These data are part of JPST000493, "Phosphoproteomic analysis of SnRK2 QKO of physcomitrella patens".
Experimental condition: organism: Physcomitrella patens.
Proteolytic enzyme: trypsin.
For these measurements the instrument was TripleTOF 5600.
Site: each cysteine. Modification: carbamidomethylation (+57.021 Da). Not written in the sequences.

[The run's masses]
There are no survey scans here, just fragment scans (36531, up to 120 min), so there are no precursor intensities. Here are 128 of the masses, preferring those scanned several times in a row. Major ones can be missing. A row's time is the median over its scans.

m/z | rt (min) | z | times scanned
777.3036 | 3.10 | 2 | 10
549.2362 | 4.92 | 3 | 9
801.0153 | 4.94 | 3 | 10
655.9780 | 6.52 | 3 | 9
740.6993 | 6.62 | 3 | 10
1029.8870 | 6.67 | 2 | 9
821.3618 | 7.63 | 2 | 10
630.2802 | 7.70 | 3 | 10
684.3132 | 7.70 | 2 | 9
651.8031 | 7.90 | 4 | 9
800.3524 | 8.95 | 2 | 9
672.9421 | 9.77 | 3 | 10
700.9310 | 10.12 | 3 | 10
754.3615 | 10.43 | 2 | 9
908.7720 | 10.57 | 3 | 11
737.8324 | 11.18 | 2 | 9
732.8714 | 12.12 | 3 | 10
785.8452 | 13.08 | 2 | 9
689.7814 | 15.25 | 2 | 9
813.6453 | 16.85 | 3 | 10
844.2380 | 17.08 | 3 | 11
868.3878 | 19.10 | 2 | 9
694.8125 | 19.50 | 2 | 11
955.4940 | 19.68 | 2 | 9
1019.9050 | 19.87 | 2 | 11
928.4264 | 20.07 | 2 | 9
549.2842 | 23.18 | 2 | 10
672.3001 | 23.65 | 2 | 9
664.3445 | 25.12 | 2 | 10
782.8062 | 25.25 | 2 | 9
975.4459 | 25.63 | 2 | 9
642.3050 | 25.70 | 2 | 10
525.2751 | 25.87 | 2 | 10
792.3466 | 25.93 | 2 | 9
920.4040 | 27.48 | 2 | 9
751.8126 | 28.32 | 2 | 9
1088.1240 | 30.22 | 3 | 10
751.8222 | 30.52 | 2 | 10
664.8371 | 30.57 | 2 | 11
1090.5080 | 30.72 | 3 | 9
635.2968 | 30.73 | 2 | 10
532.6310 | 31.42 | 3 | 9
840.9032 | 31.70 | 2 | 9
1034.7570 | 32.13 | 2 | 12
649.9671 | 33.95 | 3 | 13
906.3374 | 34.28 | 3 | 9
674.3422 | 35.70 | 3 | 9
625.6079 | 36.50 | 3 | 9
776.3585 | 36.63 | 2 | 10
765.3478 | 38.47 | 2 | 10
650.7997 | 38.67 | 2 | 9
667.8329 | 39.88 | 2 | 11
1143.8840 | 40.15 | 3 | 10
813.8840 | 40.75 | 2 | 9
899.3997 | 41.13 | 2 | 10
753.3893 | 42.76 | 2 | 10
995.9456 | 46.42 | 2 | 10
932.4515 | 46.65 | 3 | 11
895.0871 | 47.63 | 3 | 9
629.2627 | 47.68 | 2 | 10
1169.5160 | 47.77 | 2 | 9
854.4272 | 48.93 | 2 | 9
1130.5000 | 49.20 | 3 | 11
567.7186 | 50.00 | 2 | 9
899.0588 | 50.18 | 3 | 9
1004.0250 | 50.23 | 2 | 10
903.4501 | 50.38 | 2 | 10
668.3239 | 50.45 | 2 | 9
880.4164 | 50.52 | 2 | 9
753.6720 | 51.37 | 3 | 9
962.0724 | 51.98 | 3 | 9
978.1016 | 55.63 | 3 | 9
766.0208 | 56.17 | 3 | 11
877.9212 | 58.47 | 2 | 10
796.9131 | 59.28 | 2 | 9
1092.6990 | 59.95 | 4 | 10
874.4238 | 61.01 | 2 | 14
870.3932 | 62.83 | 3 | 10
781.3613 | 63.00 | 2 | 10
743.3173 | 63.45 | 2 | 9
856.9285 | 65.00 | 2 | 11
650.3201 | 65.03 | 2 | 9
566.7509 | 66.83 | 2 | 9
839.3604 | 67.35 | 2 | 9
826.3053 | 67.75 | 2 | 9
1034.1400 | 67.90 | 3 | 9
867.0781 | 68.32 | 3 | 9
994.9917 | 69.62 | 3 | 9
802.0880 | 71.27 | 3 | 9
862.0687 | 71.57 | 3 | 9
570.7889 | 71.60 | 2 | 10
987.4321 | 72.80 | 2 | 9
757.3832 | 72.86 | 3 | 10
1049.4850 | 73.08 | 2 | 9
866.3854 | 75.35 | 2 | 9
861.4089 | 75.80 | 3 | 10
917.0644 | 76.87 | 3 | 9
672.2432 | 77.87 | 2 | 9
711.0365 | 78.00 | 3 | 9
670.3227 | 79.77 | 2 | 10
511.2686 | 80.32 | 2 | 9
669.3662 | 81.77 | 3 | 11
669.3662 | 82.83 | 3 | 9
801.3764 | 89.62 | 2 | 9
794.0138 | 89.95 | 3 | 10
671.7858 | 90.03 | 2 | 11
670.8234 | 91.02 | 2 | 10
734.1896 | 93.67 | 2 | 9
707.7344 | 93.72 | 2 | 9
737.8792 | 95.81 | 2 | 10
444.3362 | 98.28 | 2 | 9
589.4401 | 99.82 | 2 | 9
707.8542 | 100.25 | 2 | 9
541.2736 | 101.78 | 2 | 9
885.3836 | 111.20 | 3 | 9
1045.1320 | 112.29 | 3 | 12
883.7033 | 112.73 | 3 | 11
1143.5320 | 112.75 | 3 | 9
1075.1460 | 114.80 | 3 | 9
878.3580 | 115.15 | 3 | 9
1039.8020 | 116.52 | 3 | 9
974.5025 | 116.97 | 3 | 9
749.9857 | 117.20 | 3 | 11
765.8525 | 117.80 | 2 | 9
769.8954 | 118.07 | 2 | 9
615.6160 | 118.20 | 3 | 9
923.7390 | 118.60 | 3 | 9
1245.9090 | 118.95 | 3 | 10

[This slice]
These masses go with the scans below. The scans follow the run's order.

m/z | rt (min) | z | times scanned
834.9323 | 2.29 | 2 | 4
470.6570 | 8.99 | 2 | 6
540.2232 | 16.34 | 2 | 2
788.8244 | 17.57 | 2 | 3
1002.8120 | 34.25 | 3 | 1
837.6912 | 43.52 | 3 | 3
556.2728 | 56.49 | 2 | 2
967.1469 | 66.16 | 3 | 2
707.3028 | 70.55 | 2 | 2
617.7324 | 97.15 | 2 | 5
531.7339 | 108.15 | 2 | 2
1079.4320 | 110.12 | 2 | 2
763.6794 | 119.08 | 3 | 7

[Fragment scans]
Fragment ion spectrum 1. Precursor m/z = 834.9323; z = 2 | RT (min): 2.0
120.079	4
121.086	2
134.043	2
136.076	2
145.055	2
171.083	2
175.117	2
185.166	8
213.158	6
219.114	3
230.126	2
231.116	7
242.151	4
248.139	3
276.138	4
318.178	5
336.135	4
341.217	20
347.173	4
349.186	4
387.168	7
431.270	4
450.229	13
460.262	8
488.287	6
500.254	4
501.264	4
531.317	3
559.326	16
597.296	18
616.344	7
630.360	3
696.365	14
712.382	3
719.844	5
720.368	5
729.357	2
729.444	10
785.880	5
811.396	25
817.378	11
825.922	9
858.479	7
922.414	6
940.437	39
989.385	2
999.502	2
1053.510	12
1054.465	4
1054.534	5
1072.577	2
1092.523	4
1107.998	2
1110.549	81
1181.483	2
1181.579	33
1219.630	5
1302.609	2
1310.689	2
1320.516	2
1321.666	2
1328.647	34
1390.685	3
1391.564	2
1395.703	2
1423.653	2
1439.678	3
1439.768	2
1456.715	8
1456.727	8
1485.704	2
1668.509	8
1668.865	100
Possible identities:
#1 VLQFAGIEDVFTSSR (prob. 0.99)
Marked peaks: 120.079 (imm. F), 175.117 (y1), 185.166 (a2), 213.158 (b2), 219.114 (internal FA), 242.151 (internal LQ), 341.217 (b3), 347.173 (internal QFA), 349.186 (y3), 450.229 (y4), 488.287 (b4), 559.326 (b5), 597.296 (y5), 616.344 (b6), 696.365 (y6), 719.844 (y13-H2O(2+)), 729.444 (b7), 811.396 (y7), 825.922 (precursor-H2O(2+)), 858.479 (b8), 922.414 (y8-H2O), 940.437 (y8), 1053.510 (y9), 1072.577 (b10), 1092.523 (y10-H2O), 1110.549 (y10), 1181.579 (y11), 1219.630 (b11), 1328.647 (y12), 1390.685 (b13-NH3), 1439.678 (y13-NH3), 1456.715 (y13), 1668.865 (precursor)

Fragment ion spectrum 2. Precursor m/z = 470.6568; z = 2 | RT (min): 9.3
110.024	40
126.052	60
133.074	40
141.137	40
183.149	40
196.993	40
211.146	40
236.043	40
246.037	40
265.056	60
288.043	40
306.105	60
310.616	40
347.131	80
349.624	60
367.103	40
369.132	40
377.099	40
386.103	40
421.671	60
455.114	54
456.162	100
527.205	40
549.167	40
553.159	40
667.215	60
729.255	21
Possible identities: no peptide assigned

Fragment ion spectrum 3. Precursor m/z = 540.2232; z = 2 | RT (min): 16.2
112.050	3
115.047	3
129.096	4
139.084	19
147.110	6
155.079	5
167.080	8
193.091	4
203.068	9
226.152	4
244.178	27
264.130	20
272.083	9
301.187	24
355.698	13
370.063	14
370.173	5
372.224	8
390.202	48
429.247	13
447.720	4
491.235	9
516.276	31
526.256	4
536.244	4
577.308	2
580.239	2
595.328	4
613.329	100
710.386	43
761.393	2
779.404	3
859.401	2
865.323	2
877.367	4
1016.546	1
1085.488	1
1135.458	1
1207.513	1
Possible identities:
#1 SDS[Phospho]PPSGAGPK (prob. 0.99)
Marked peaks: 203.068 (b2), 272.083 (b3-H3PO4), 301.187 (y3), 355.698 (y8(2+)), 370.063 (b3), 370.173 (internal PSGAG), 372.224 (y4), 390.202 (y9-H3PO4(2+)), 429.247 (y5), 447.720 (y10-H3PO4(2+)), 491.235 (precursor-H3PO4(2+)), 516.276 (y6), 595.328 (y7-H2O), 613.329 (y7), 710.386 (y8), 779.404 (y9-H3PO4), 877.367 (y9)

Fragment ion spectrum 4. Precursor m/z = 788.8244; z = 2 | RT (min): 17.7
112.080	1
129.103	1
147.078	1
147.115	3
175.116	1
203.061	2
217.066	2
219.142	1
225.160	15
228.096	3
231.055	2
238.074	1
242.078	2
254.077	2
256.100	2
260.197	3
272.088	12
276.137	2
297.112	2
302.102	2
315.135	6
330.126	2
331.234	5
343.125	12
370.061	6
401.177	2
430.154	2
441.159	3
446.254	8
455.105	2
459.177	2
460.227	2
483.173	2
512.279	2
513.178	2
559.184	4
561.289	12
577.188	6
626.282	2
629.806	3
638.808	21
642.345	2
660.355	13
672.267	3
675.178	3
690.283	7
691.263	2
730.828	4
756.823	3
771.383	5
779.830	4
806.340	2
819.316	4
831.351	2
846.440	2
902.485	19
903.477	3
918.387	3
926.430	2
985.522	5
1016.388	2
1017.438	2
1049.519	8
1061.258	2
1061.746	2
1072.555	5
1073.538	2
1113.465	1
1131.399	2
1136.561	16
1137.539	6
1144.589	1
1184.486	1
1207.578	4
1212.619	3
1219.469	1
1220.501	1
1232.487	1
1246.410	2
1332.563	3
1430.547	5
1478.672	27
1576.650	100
Possible identities:
#1 SDS[Phospho]ASM[Oxidation]IEVDDAIK (prob. 0.75)
#2 S[Phospho]DSASM[Oxidation]IEVDDAIK (prob. 0.25)
Localization is not certain.
Marked peaks for the first candidate: 129.103 (y1-H2O), 147.115 (y1), 260.197 (y2), 272.088 (b3-H3PO4), 331.234 (y3), 343.125 (b4-H3PO4), 370.061 (b3), 430.154 (b5-H3PO4), 446.254 (y4), 561.289 (y5), 577.188 (b6-H3PO4), 638.808 (y12-H3PO4(2+)), 642.345 (y6-H2O), 660.355 (y6), 675.178 (b6), 690.283 (b7-H3PO4), 756.823 (precursor-CH4SO(2+)), 771.383 (y7-H2O), 779.830 (precursor-H2O(2+)), 819.316 (b8-H3PO4), 902.485 (y8), 918.387 (b9-H3PO4), 985.522 (y9-CH4SO), 1049.519 (y9), 1072.555 (y10-CH4SO), 1131.399 (b10), 1136.561 (y10), 1207.578 (y11), 1219.469 (b12-H3PO4), 1246.410 (b11), 1332.563 (b13-H3PO4), 1430.547 (b13), 1576.650 (precursor)

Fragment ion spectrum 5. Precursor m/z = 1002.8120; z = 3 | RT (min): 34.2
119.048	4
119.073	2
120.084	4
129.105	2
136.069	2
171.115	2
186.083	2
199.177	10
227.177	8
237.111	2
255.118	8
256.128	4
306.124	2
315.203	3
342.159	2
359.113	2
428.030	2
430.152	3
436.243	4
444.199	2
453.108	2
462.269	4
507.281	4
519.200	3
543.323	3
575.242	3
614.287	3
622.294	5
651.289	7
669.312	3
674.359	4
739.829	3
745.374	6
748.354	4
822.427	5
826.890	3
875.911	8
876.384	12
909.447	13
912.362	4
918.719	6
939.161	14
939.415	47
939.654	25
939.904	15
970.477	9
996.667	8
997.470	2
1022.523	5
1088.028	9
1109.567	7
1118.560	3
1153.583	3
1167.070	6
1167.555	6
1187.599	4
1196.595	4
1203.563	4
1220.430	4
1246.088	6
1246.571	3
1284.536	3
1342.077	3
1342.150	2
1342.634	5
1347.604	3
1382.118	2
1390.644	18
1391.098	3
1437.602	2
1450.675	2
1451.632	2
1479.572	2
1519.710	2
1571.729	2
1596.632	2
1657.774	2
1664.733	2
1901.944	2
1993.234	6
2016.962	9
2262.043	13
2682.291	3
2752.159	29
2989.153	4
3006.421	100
Possible identities:
#1 IISSDSAASGTPVRVDS[Phospho]SSSISSLDATTSK (prob. 0.50)
#2 IISSDSAASGTPVRVDSS[Phospho]SSISSLDATTSK (prob. 0.35)
#3 IISSDSAASGTPVRVDSSS[Phospho]SISSLDATTSK (prob. 0.05)
Localization is not certain.
Marked peaks for the first candidate: 199.177 (a2), 227.177 (b2), 256.128 (internal GTP), 436.243 (y4), 507.281 (y5), 622.294 (y6), 745.374 (b8), 822.427 (y8), 909.447 (y9), 1022.523 (y10), 1088.028 (y21(2+)), 1109.567 (y11), 1153.583 (y24-H3PO4(2+)), 1167.070 (y23(2+)), 1196.595 (y12), 1246.088 (y25(2+)), 1382.118 (y28-NH3(2+)), 1390.644 (y28(2+)), 1664.733 (y16), 2016.962 (y19), 2262.043 (y22), 2682.291 (y28-H3PO4), 3006.421 (precursor)

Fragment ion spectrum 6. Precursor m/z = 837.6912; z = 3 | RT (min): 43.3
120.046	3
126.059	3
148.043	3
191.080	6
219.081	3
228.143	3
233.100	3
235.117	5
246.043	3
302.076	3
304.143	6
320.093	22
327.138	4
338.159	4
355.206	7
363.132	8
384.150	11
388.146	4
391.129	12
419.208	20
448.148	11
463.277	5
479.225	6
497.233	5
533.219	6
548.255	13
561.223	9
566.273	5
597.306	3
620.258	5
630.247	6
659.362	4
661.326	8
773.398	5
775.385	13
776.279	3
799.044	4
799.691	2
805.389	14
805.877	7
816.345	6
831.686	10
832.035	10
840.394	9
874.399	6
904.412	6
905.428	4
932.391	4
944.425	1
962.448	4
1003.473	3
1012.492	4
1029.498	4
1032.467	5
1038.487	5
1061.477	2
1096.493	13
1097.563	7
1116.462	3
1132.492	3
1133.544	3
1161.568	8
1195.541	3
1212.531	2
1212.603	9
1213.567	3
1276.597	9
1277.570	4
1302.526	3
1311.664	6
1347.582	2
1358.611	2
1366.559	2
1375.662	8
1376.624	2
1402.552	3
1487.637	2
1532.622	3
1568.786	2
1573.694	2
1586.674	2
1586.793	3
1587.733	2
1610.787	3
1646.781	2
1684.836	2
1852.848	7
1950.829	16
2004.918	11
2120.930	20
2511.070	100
Possible identities:
#1 GDM[Oxidation]AGLSSS[Phospho]PHVDGSLENLEPM[Oxidation]R (prob. 0.70)
#2 GDM[Oxidation]AGLSS[Phospho]SPHVDGSLENLEPM[Oxidation]R (prob. 0.20)
#3 GDM[Oxidation]AGLS[Phospho]SSPHVDGSLENLEPM[Oxidation]R (prob. 0.05)
Localization is not certain.
Marked peaks for the first candidate: 302.076 (b3-H2O), 304.143 (y2-H2O), 320.093 (b3), 363.132 (a4), 384.150 (b5-CH4SO), 391.129 (b4), 419.208 (y3), 448.148 (b5), 548.255 (y4), 561.223 (b6), 630.247 (b7-H2O), 661.326 (y5), 775.385 (y6), 805.389 (y14(2+)), 831.686 (precursor-H2O(3+)), 904.412 (y7), 932.391 (y16(2+)), 1032.467 (y18(2+)), 1096.493 (y20(2+)), 1097.563 (y10-CH4SO), 1161.568 (y10), 1276.597 (y11), 1311.664 (y12-CH4SO), 1358.611 (y12-NH3), 1375.662 (y12), 1852.848 (y17-H3PO4), 1950.829 (y17), 2120.930 (y19), 2511.070 (precursor)

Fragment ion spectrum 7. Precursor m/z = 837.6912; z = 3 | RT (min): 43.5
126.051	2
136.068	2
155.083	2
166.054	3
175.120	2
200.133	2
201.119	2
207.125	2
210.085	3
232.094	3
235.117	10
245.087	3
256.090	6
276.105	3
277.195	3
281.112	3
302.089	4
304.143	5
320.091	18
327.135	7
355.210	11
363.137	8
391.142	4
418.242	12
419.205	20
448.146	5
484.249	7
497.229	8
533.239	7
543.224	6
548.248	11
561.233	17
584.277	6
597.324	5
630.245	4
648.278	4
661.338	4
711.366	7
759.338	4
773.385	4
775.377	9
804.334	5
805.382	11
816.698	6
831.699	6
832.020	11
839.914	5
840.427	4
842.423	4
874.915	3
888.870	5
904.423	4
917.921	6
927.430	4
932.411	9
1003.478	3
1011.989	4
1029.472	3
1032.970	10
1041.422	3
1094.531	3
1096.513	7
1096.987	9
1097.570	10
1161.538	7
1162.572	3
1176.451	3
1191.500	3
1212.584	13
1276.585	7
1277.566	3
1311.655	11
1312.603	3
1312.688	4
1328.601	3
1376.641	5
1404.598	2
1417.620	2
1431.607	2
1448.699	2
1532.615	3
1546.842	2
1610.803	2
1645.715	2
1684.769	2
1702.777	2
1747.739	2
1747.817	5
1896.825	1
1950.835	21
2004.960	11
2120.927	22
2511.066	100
Possible identities:
#1 GDM[Oxidation]AGLSSS[Phospho]PHVDGSLENLEPM[Oxidation]R (prob. 0.90)
#2 GDM[Oxidation]AGLSS[Phospho]SPHVDGSLENLEPM[Oxidation]R (prob. 0.05)
Localization is not certain.
Marked peaks for the first candidate: 175.120 (y1), 304.143 (y2-H2O), 320.091 (b3), 355.210 (y3-CH4SO), 419.205 (y3), 448.146 (b5), 484.249 (y4-CH4SO), 533.239 (a6), 543.224 (b6-H2O), 548.248 (y4), 561.233 (b6), 630.245 (b7-H2O), 648.278 (b7), 661.338 (y5), 773.385 (y14-CH4SO(2+)), 775.377 (y6), 804.334 (b16(2+)), 805.382 (y14(2+)), 831.699 (precursor-H2O(3+)), 832.020 (precursor-NH3(3+)), 840.427 (y7-CH4SO), 888.870 (y15(2+)), 904.423 (y7), 932.411 (y16(2+)), 1011.989 (y19-H3PO4(2+)), 1161.538 (y10), 1212.584 (y11-CH4SO), 1276.585 (y11), 1311.655 (y12-CH4SO), 1950.835 (y17), 2120.927 (y19), 2511.066 (precursor)

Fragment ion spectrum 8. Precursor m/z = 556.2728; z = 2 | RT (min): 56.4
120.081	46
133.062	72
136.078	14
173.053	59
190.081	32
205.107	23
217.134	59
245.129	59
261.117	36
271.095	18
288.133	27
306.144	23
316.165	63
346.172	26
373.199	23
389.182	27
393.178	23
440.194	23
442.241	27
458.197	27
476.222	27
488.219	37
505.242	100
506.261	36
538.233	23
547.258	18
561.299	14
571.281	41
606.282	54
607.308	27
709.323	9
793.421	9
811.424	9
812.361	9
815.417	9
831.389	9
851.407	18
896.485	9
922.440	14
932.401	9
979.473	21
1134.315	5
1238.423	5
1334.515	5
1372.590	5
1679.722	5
Possible identities:
#1 ISTGFTPFAGN (prob. 0.98)
Marked peaks: 120.081 (imm. F), 133.062 (y1), 173.053 (y2-NH3), 190.081 (y2), 217.134 (internal PF-CO), 245.129 (internal PF), 261.117 (y3), 288.133 (internal TGF-H2O), 306.144 (internal TGF), 316.165 (internal PFA), 393.178 (internal STGF), 488.219 (y5-NH3), 505.242 (y5), 506.261 (b5), 606.282 (y6), 607.308 (b6), 979.473 (b10)

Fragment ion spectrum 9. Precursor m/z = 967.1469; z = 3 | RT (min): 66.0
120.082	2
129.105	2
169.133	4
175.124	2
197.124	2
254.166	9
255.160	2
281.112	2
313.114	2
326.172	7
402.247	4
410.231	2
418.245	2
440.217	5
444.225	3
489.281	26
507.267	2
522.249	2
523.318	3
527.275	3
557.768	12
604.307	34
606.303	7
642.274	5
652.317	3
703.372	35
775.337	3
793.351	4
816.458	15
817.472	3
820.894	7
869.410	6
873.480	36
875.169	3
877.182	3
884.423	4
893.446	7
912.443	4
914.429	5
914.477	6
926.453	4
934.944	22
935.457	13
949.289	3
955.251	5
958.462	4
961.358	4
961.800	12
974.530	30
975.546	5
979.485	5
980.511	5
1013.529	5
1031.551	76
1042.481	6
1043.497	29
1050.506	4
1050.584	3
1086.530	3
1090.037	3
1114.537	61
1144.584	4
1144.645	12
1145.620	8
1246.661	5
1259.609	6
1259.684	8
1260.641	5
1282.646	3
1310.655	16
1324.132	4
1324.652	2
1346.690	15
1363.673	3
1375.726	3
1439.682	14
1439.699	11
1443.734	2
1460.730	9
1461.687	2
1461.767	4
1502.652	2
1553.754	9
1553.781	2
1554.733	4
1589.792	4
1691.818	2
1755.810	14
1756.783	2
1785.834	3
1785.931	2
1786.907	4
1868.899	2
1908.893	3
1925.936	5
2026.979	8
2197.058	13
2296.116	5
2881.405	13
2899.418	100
Possible identities:
#1 RPGPPM[Oxidation]YVEAPVENSDLGTGLVDSNIR (prob. 0.99)
Marked peaks: 254.166 (b2), 326.172 (internal PVE), 402.247 (y3), 440.217 (internal PVEN), 489.281 (y4), 507.267 (y10-H2O(2+)), 522.249 (b9(2+)), 557.768 (b10(2+)), 604.307 (y5), 606.303 (b11(2+)), 642.274 (internal PVENSD), 652.317 (b6), 703.372 (y6), 816.458 (y7), 820.894 (b15(2+)), 869.410 (b16-H2O(2+)), 873.480 (y8), 893.446 (y17(2+)), 934.944 (b17(2+)), 974.530 (y9), 1013.529 (y10-H2O), 1031.551 (y10), 1042.481 (b20(2+)), 1043.497 (b9), 1090.037 (b21-H2O(2+)), 1114.537 (b10), 1144.645 (y11), 1246.661 (b12-CH4SO), 1259.684 (y12), 1310.655 (b12), 1346.690 (y13), 1363.673 (y26-NH3(2+)), 1439.699 (b13), 1443.734 (y14-NH3), 1460.730 (y14), 1553.754 (b14), 1589.792 (y15), 1755.810 (b16), 1785.931 (y17), 1868.899 (b17), 1908.893 (b18-NH3), 1925.936 (b18), 2026.979 (b19), 2197.058 (b21), 2296.116 (b22), 2899.418 (precursor)

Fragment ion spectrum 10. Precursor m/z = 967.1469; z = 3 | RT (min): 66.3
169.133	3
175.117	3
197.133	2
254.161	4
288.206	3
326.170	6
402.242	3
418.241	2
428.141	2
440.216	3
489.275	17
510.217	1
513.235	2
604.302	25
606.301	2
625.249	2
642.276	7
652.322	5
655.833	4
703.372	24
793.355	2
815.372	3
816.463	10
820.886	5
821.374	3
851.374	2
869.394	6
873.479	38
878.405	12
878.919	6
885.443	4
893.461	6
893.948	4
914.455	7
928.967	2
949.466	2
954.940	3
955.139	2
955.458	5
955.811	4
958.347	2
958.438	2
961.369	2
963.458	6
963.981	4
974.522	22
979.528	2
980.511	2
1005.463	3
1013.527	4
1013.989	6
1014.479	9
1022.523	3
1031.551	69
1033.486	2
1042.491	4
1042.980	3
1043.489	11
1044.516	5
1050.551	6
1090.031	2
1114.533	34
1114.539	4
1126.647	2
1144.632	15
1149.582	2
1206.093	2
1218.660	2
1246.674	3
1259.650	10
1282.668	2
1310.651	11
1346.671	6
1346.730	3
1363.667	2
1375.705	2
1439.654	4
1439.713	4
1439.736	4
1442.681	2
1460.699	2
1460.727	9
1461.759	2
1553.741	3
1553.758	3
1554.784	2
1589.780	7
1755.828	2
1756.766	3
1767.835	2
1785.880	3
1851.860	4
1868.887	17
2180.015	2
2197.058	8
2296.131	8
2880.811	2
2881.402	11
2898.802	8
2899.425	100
Same precursor as scan 9 and at about the same time. The peaks in common include scan 9's y8, y9, y10, y11, y13, y14, y15 and y17(2+).
Possible identities:
#1 RPGPPM[Oxidation]YVEAPVENSDLGTGLVDSNIR (prob. 0.99)
Marked peaks: 175.117 (y1), 254.161 (b2), 288.206 (y2), 326.170 (internal PVE), 402.242 (y3), 440.216 (internal PVEN), 489.275 (y4), 604.302 (y5), 606.301 (b11(2+)), 642.276 (internal PVENSD), 652.322 (b6), 655.833 (b12(2+)), 703.372 (y6), 815.372 (b7), 816.463 (y7), 820.886 (b15(2+)), 869.394 (b16-H2O(2+)), 873.479 (y8), 878.405 (b16(2+)), 893.461 (y17(2+)), 914.455 (b8), 928.967 (y18(2+)), 954.940 (b18-NH3(2+)), 963.458 (b18(2+)), 974.522 (y9), 1005.463 (b19-NH3(2+)), 1013.527 (y10-H2O), 1013.989 (b19(2+)), 1031.551 (y10), 1033.486 (b20-H2O(2+)), 1042.491 (b20(2+)), 1043.489 (b9), 1090.031 (b21-H2O(2+)), 1114.533 (b10), 1144.632 (y11), 1206.093 (b23(2+)), 1259.650 (y12), 1282.668 (a12), 1310.651 (b12), 1346.671 (y13), 1363.667 (y26-NH3(2+)), 1375.705 (b13-CH4SO), 1439.713 (b13), 1460.727 (y14), 1553.741 (b14), 1589.780 (y15), 1755.828 (b16), 1785.880 (y17), 1851.860 (b17-NH3), 1868.887 (b17), 2180.015 (b21-NH3), 2197.058 (b21), 2296.131 (b22), 2899.425 (precursor)

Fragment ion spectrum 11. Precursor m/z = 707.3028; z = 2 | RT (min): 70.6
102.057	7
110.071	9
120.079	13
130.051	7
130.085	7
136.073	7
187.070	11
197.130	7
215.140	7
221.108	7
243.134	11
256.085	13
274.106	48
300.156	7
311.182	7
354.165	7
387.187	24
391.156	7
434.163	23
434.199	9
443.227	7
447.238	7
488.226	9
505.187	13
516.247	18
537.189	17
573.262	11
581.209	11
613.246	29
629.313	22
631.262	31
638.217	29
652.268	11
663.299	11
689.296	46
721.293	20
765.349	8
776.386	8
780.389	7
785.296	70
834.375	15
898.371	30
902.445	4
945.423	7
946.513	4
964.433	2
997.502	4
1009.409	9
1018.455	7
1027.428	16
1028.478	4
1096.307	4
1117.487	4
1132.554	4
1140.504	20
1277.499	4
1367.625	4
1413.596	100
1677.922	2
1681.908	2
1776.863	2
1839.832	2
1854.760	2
Possible identities:
#1 SGELEIFGM[Oxidation]HYD (prob. 0.99)
Marked peaks: 102.057 (imm. E), 110.071 (imm. H), 120.079 (imm. F), 136.073 (imm. Y), 274.106 (b3), 300.156 (internal GEL), 387.187 (b4), 434.163 (y3), 505.187 (internal GM[Oxidation]HY), 581.209 (y4), 629.313 (b6), 638.217 (y5), 721.293 (y6-CH4SO), 776.386 (b7), 785.296 (y6), 834.375 (y7-CH4SO), 898.371 (y7), 1009.409 (y8-H2O), 1027.428 (y8), 1117.487 (b10), 1140.504 (y9), 1413.596 (precursor)

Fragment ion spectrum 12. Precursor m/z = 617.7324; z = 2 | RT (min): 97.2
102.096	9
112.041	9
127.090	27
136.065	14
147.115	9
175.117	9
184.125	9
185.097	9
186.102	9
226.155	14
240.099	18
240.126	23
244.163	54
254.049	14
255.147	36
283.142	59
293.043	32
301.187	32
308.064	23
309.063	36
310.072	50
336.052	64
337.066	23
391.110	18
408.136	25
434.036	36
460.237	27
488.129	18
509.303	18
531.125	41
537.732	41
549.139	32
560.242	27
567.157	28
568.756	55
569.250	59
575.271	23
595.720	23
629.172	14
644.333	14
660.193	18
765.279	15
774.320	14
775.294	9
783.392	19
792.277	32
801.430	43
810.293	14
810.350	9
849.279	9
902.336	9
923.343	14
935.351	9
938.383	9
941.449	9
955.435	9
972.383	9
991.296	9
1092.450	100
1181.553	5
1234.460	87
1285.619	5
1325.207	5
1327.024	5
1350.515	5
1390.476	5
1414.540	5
Possible identities: no reliable match

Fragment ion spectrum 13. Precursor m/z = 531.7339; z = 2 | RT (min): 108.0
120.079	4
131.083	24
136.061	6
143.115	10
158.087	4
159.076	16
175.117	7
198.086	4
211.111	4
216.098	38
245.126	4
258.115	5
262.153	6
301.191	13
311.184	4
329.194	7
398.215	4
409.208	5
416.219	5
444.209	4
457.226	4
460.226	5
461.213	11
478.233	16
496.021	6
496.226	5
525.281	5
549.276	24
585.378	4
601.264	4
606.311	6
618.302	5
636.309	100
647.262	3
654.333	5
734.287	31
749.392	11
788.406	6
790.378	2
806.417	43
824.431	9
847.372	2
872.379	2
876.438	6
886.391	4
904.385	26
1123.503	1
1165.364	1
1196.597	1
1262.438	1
Possible identities:
#1 SAGLSAS[Phospho]FSR (prob. 0.98)
Marked peaks: 120.079 (imm. F), 131.083 (a2), 159.076 (b2), 175.117 (y1), 198.086 (b3-H2O), 216.098 (b3), 245.126 (y2-NH3), 262.153 (y2), 416.219 (b5), 478.233 (y4-H3PO4), 549.276 (y5-H3PO4), 636.309 (y6-H3PO4), 647.262 (y5), 734.287 (y6), 749.392 (y7-H3PO4), 790.378 (b9-H3PO4), 806.417 (y8-H3PO4), 847.372 (y7), 886.391 (y8-H2O), 904.385 (y8)

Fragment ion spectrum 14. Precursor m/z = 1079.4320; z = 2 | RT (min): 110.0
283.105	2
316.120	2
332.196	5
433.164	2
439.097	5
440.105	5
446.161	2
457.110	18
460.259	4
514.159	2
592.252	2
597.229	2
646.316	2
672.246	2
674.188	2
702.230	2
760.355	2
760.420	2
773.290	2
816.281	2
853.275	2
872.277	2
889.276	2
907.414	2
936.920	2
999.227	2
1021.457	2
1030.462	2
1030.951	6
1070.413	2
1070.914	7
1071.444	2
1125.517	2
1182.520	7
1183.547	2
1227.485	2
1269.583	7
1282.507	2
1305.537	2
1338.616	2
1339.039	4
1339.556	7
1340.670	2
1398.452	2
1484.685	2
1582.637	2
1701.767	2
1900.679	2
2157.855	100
Possible identities:
#1 TS[Phospho]SGNM[Oxidation]GSASGTTYGGWQGQK (prob. 0.30)
#2 TSS[Phospho]GNM[Oxidation]GSASGTTYGGWQGQK (prob. 0.30)
#3 T[Phospho]SSGNM[Oxidation]GSASGTTYGGWQGQK (prob. 0.25)
Localization is not certain.
Marked peaks for the first candidate: 332.196 (y3), 460.259 (y4), 674.188 (b6), 889.276 (b9), 1030.462 (precursor-H3PO4(2+)), 1070.413 (precursor-H2O(2+)), 1070.914 (precursor-NH3(2+)), 1125.517 (y10), 1269.583 (y12), 1484.685 (y15), 2157.855 (precursor)

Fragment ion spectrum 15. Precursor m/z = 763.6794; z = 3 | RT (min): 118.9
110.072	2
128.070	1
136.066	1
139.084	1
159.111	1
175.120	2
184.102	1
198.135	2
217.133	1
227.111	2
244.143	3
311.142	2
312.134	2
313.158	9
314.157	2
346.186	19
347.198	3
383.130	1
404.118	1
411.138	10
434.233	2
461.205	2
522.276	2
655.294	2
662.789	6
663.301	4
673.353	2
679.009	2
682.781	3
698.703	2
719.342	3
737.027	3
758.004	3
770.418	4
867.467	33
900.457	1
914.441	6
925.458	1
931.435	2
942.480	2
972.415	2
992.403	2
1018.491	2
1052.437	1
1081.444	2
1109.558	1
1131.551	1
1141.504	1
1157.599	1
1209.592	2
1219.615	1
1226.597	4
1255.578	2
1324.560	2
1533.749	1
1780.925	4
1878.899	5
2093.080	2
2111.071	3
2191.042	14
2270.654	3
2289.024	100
Possible identities:
#1 SRS[Phospho]PFVSNGSRS[Phospho]PPLVDGNR (prob. 0.80)
#2 SRS[Phospho]PFVSNGS[Phospho]RSPPLVDGNR (prob. 0.15)
Localization is not certain.
Marked peaks for the first candidate: 175.120 (y1), 227.111 (b2-NH3), 244.143 (b2), 313.158 (b3-H3PO4), 346.186 (y3), 411.138 (b3), 434.233 (y8(2+)), 461.205 (y4), 662.789 (b12-H3PO4(2+)), 673.353 (y6), 758.004 (precursor-NH3(3+)), 770.418 (y7), 867.467 (y8), 914.441 (b9-H3PO4), 931.435 (y17-NH3(2+)), 972.415 (b17(2+)), 992.403 (b18-NH3(2+)), 1081.444 (b10-H2O), 1157.599 (b11-H3PO4), 1255.578 (b11), 1324.560 (b12-H3PO4), 1780.925 (y17-H3PO4), 1878.899 (y17), 2289.024 (precursor)

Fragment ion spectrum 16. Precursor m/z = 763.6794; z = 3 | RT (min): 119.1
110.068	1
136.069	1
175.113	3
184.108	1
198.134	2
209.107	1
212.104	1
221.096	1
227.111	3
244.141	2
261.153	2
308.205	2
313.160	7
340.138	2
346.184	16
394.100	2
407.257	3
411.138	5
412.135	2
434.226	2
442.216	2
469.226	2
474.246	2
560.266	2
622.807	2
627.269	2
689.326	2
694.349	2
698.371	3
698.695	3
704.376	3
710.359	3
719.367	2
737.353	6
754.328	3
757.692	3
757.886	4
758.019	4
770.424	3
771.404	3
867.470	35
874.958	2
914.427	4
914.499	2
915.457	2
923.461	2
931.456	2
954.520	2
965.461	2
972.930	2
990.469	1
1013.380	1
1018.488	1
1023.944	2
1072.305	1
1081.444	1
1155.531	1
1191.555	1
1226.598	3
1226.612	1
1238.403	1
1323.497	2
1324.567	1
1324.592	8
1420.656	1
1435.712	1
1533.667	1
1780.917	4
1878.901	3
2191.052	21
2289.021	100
Possible identities:
#1 SRS[Phospho]PFVSNGSRS[Phospho]PPLVDGNR (prob. 0.55)
#2 SRS[Phospho]PFVSNGS[Phospho]RSPPLVDGNR (prob. 0.20)
#3 SRS[Phospho]PFVS[Phospho]NGSRSPPLVDGNR (prob. 0.15)
Localization is not certain.
Marked peaks for the first candidate: 227.111 (b2-NH3), 244.141 (b2), 313.160 (b3-H3PO4), 346.184 (y3), 411.138 (b3), 719.367 (y14-H3PO4(2+)), 754.328 (b6), 770.424 (y7), 867.470 (y8), 1081.444 (b10-H2O), 1324.592 (b12-H3PO4), 1780.917 (y17-H3PO4), 1878.901 (y17), 2289.021 (precursor)

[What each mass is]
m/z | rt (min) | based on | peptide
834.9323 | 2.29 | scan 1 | VLQFAGIEDVFTSSR
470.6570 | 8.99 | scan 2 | unknown
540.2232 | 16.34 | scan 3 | SDS[Phospho]PPSGAGPK
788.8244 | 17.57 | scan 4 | SDS[Phospho]ASM[Oxidation]IEVDDAIK (site uncertain)
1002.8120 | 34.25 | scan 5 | IISSDSAASGTPVRVDS[Phospho]SSSISSLDATTSK (site uncertain)
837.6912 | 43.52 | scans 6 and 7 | GDM[Oxidation]AGLSSS[Phospho]PHVDGSLENLEPM[Oxidation]R (site uncertain)
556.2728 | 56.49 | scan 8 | ISTGFTPFAGN
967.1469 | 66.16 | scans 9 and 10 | RPGPPM[Oxidation]YVEAPVENSDLGTGLVDSNIR
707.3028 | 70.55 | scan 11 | SGELEIFGM[Oxidation]HYD
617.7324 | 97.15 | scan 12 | unknown
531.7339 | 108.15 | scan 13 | SAGLSAS[Phospho]FSR
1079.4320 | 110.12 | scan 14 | TS[Phospho]SGNM[Oxidation]GSASGTTYGGWQGQK (site uncertain)
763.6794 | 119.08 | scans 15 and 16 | SRS[Phospho]PFVSNGSRS[Phospho]PPLVDGNR (site uncertain)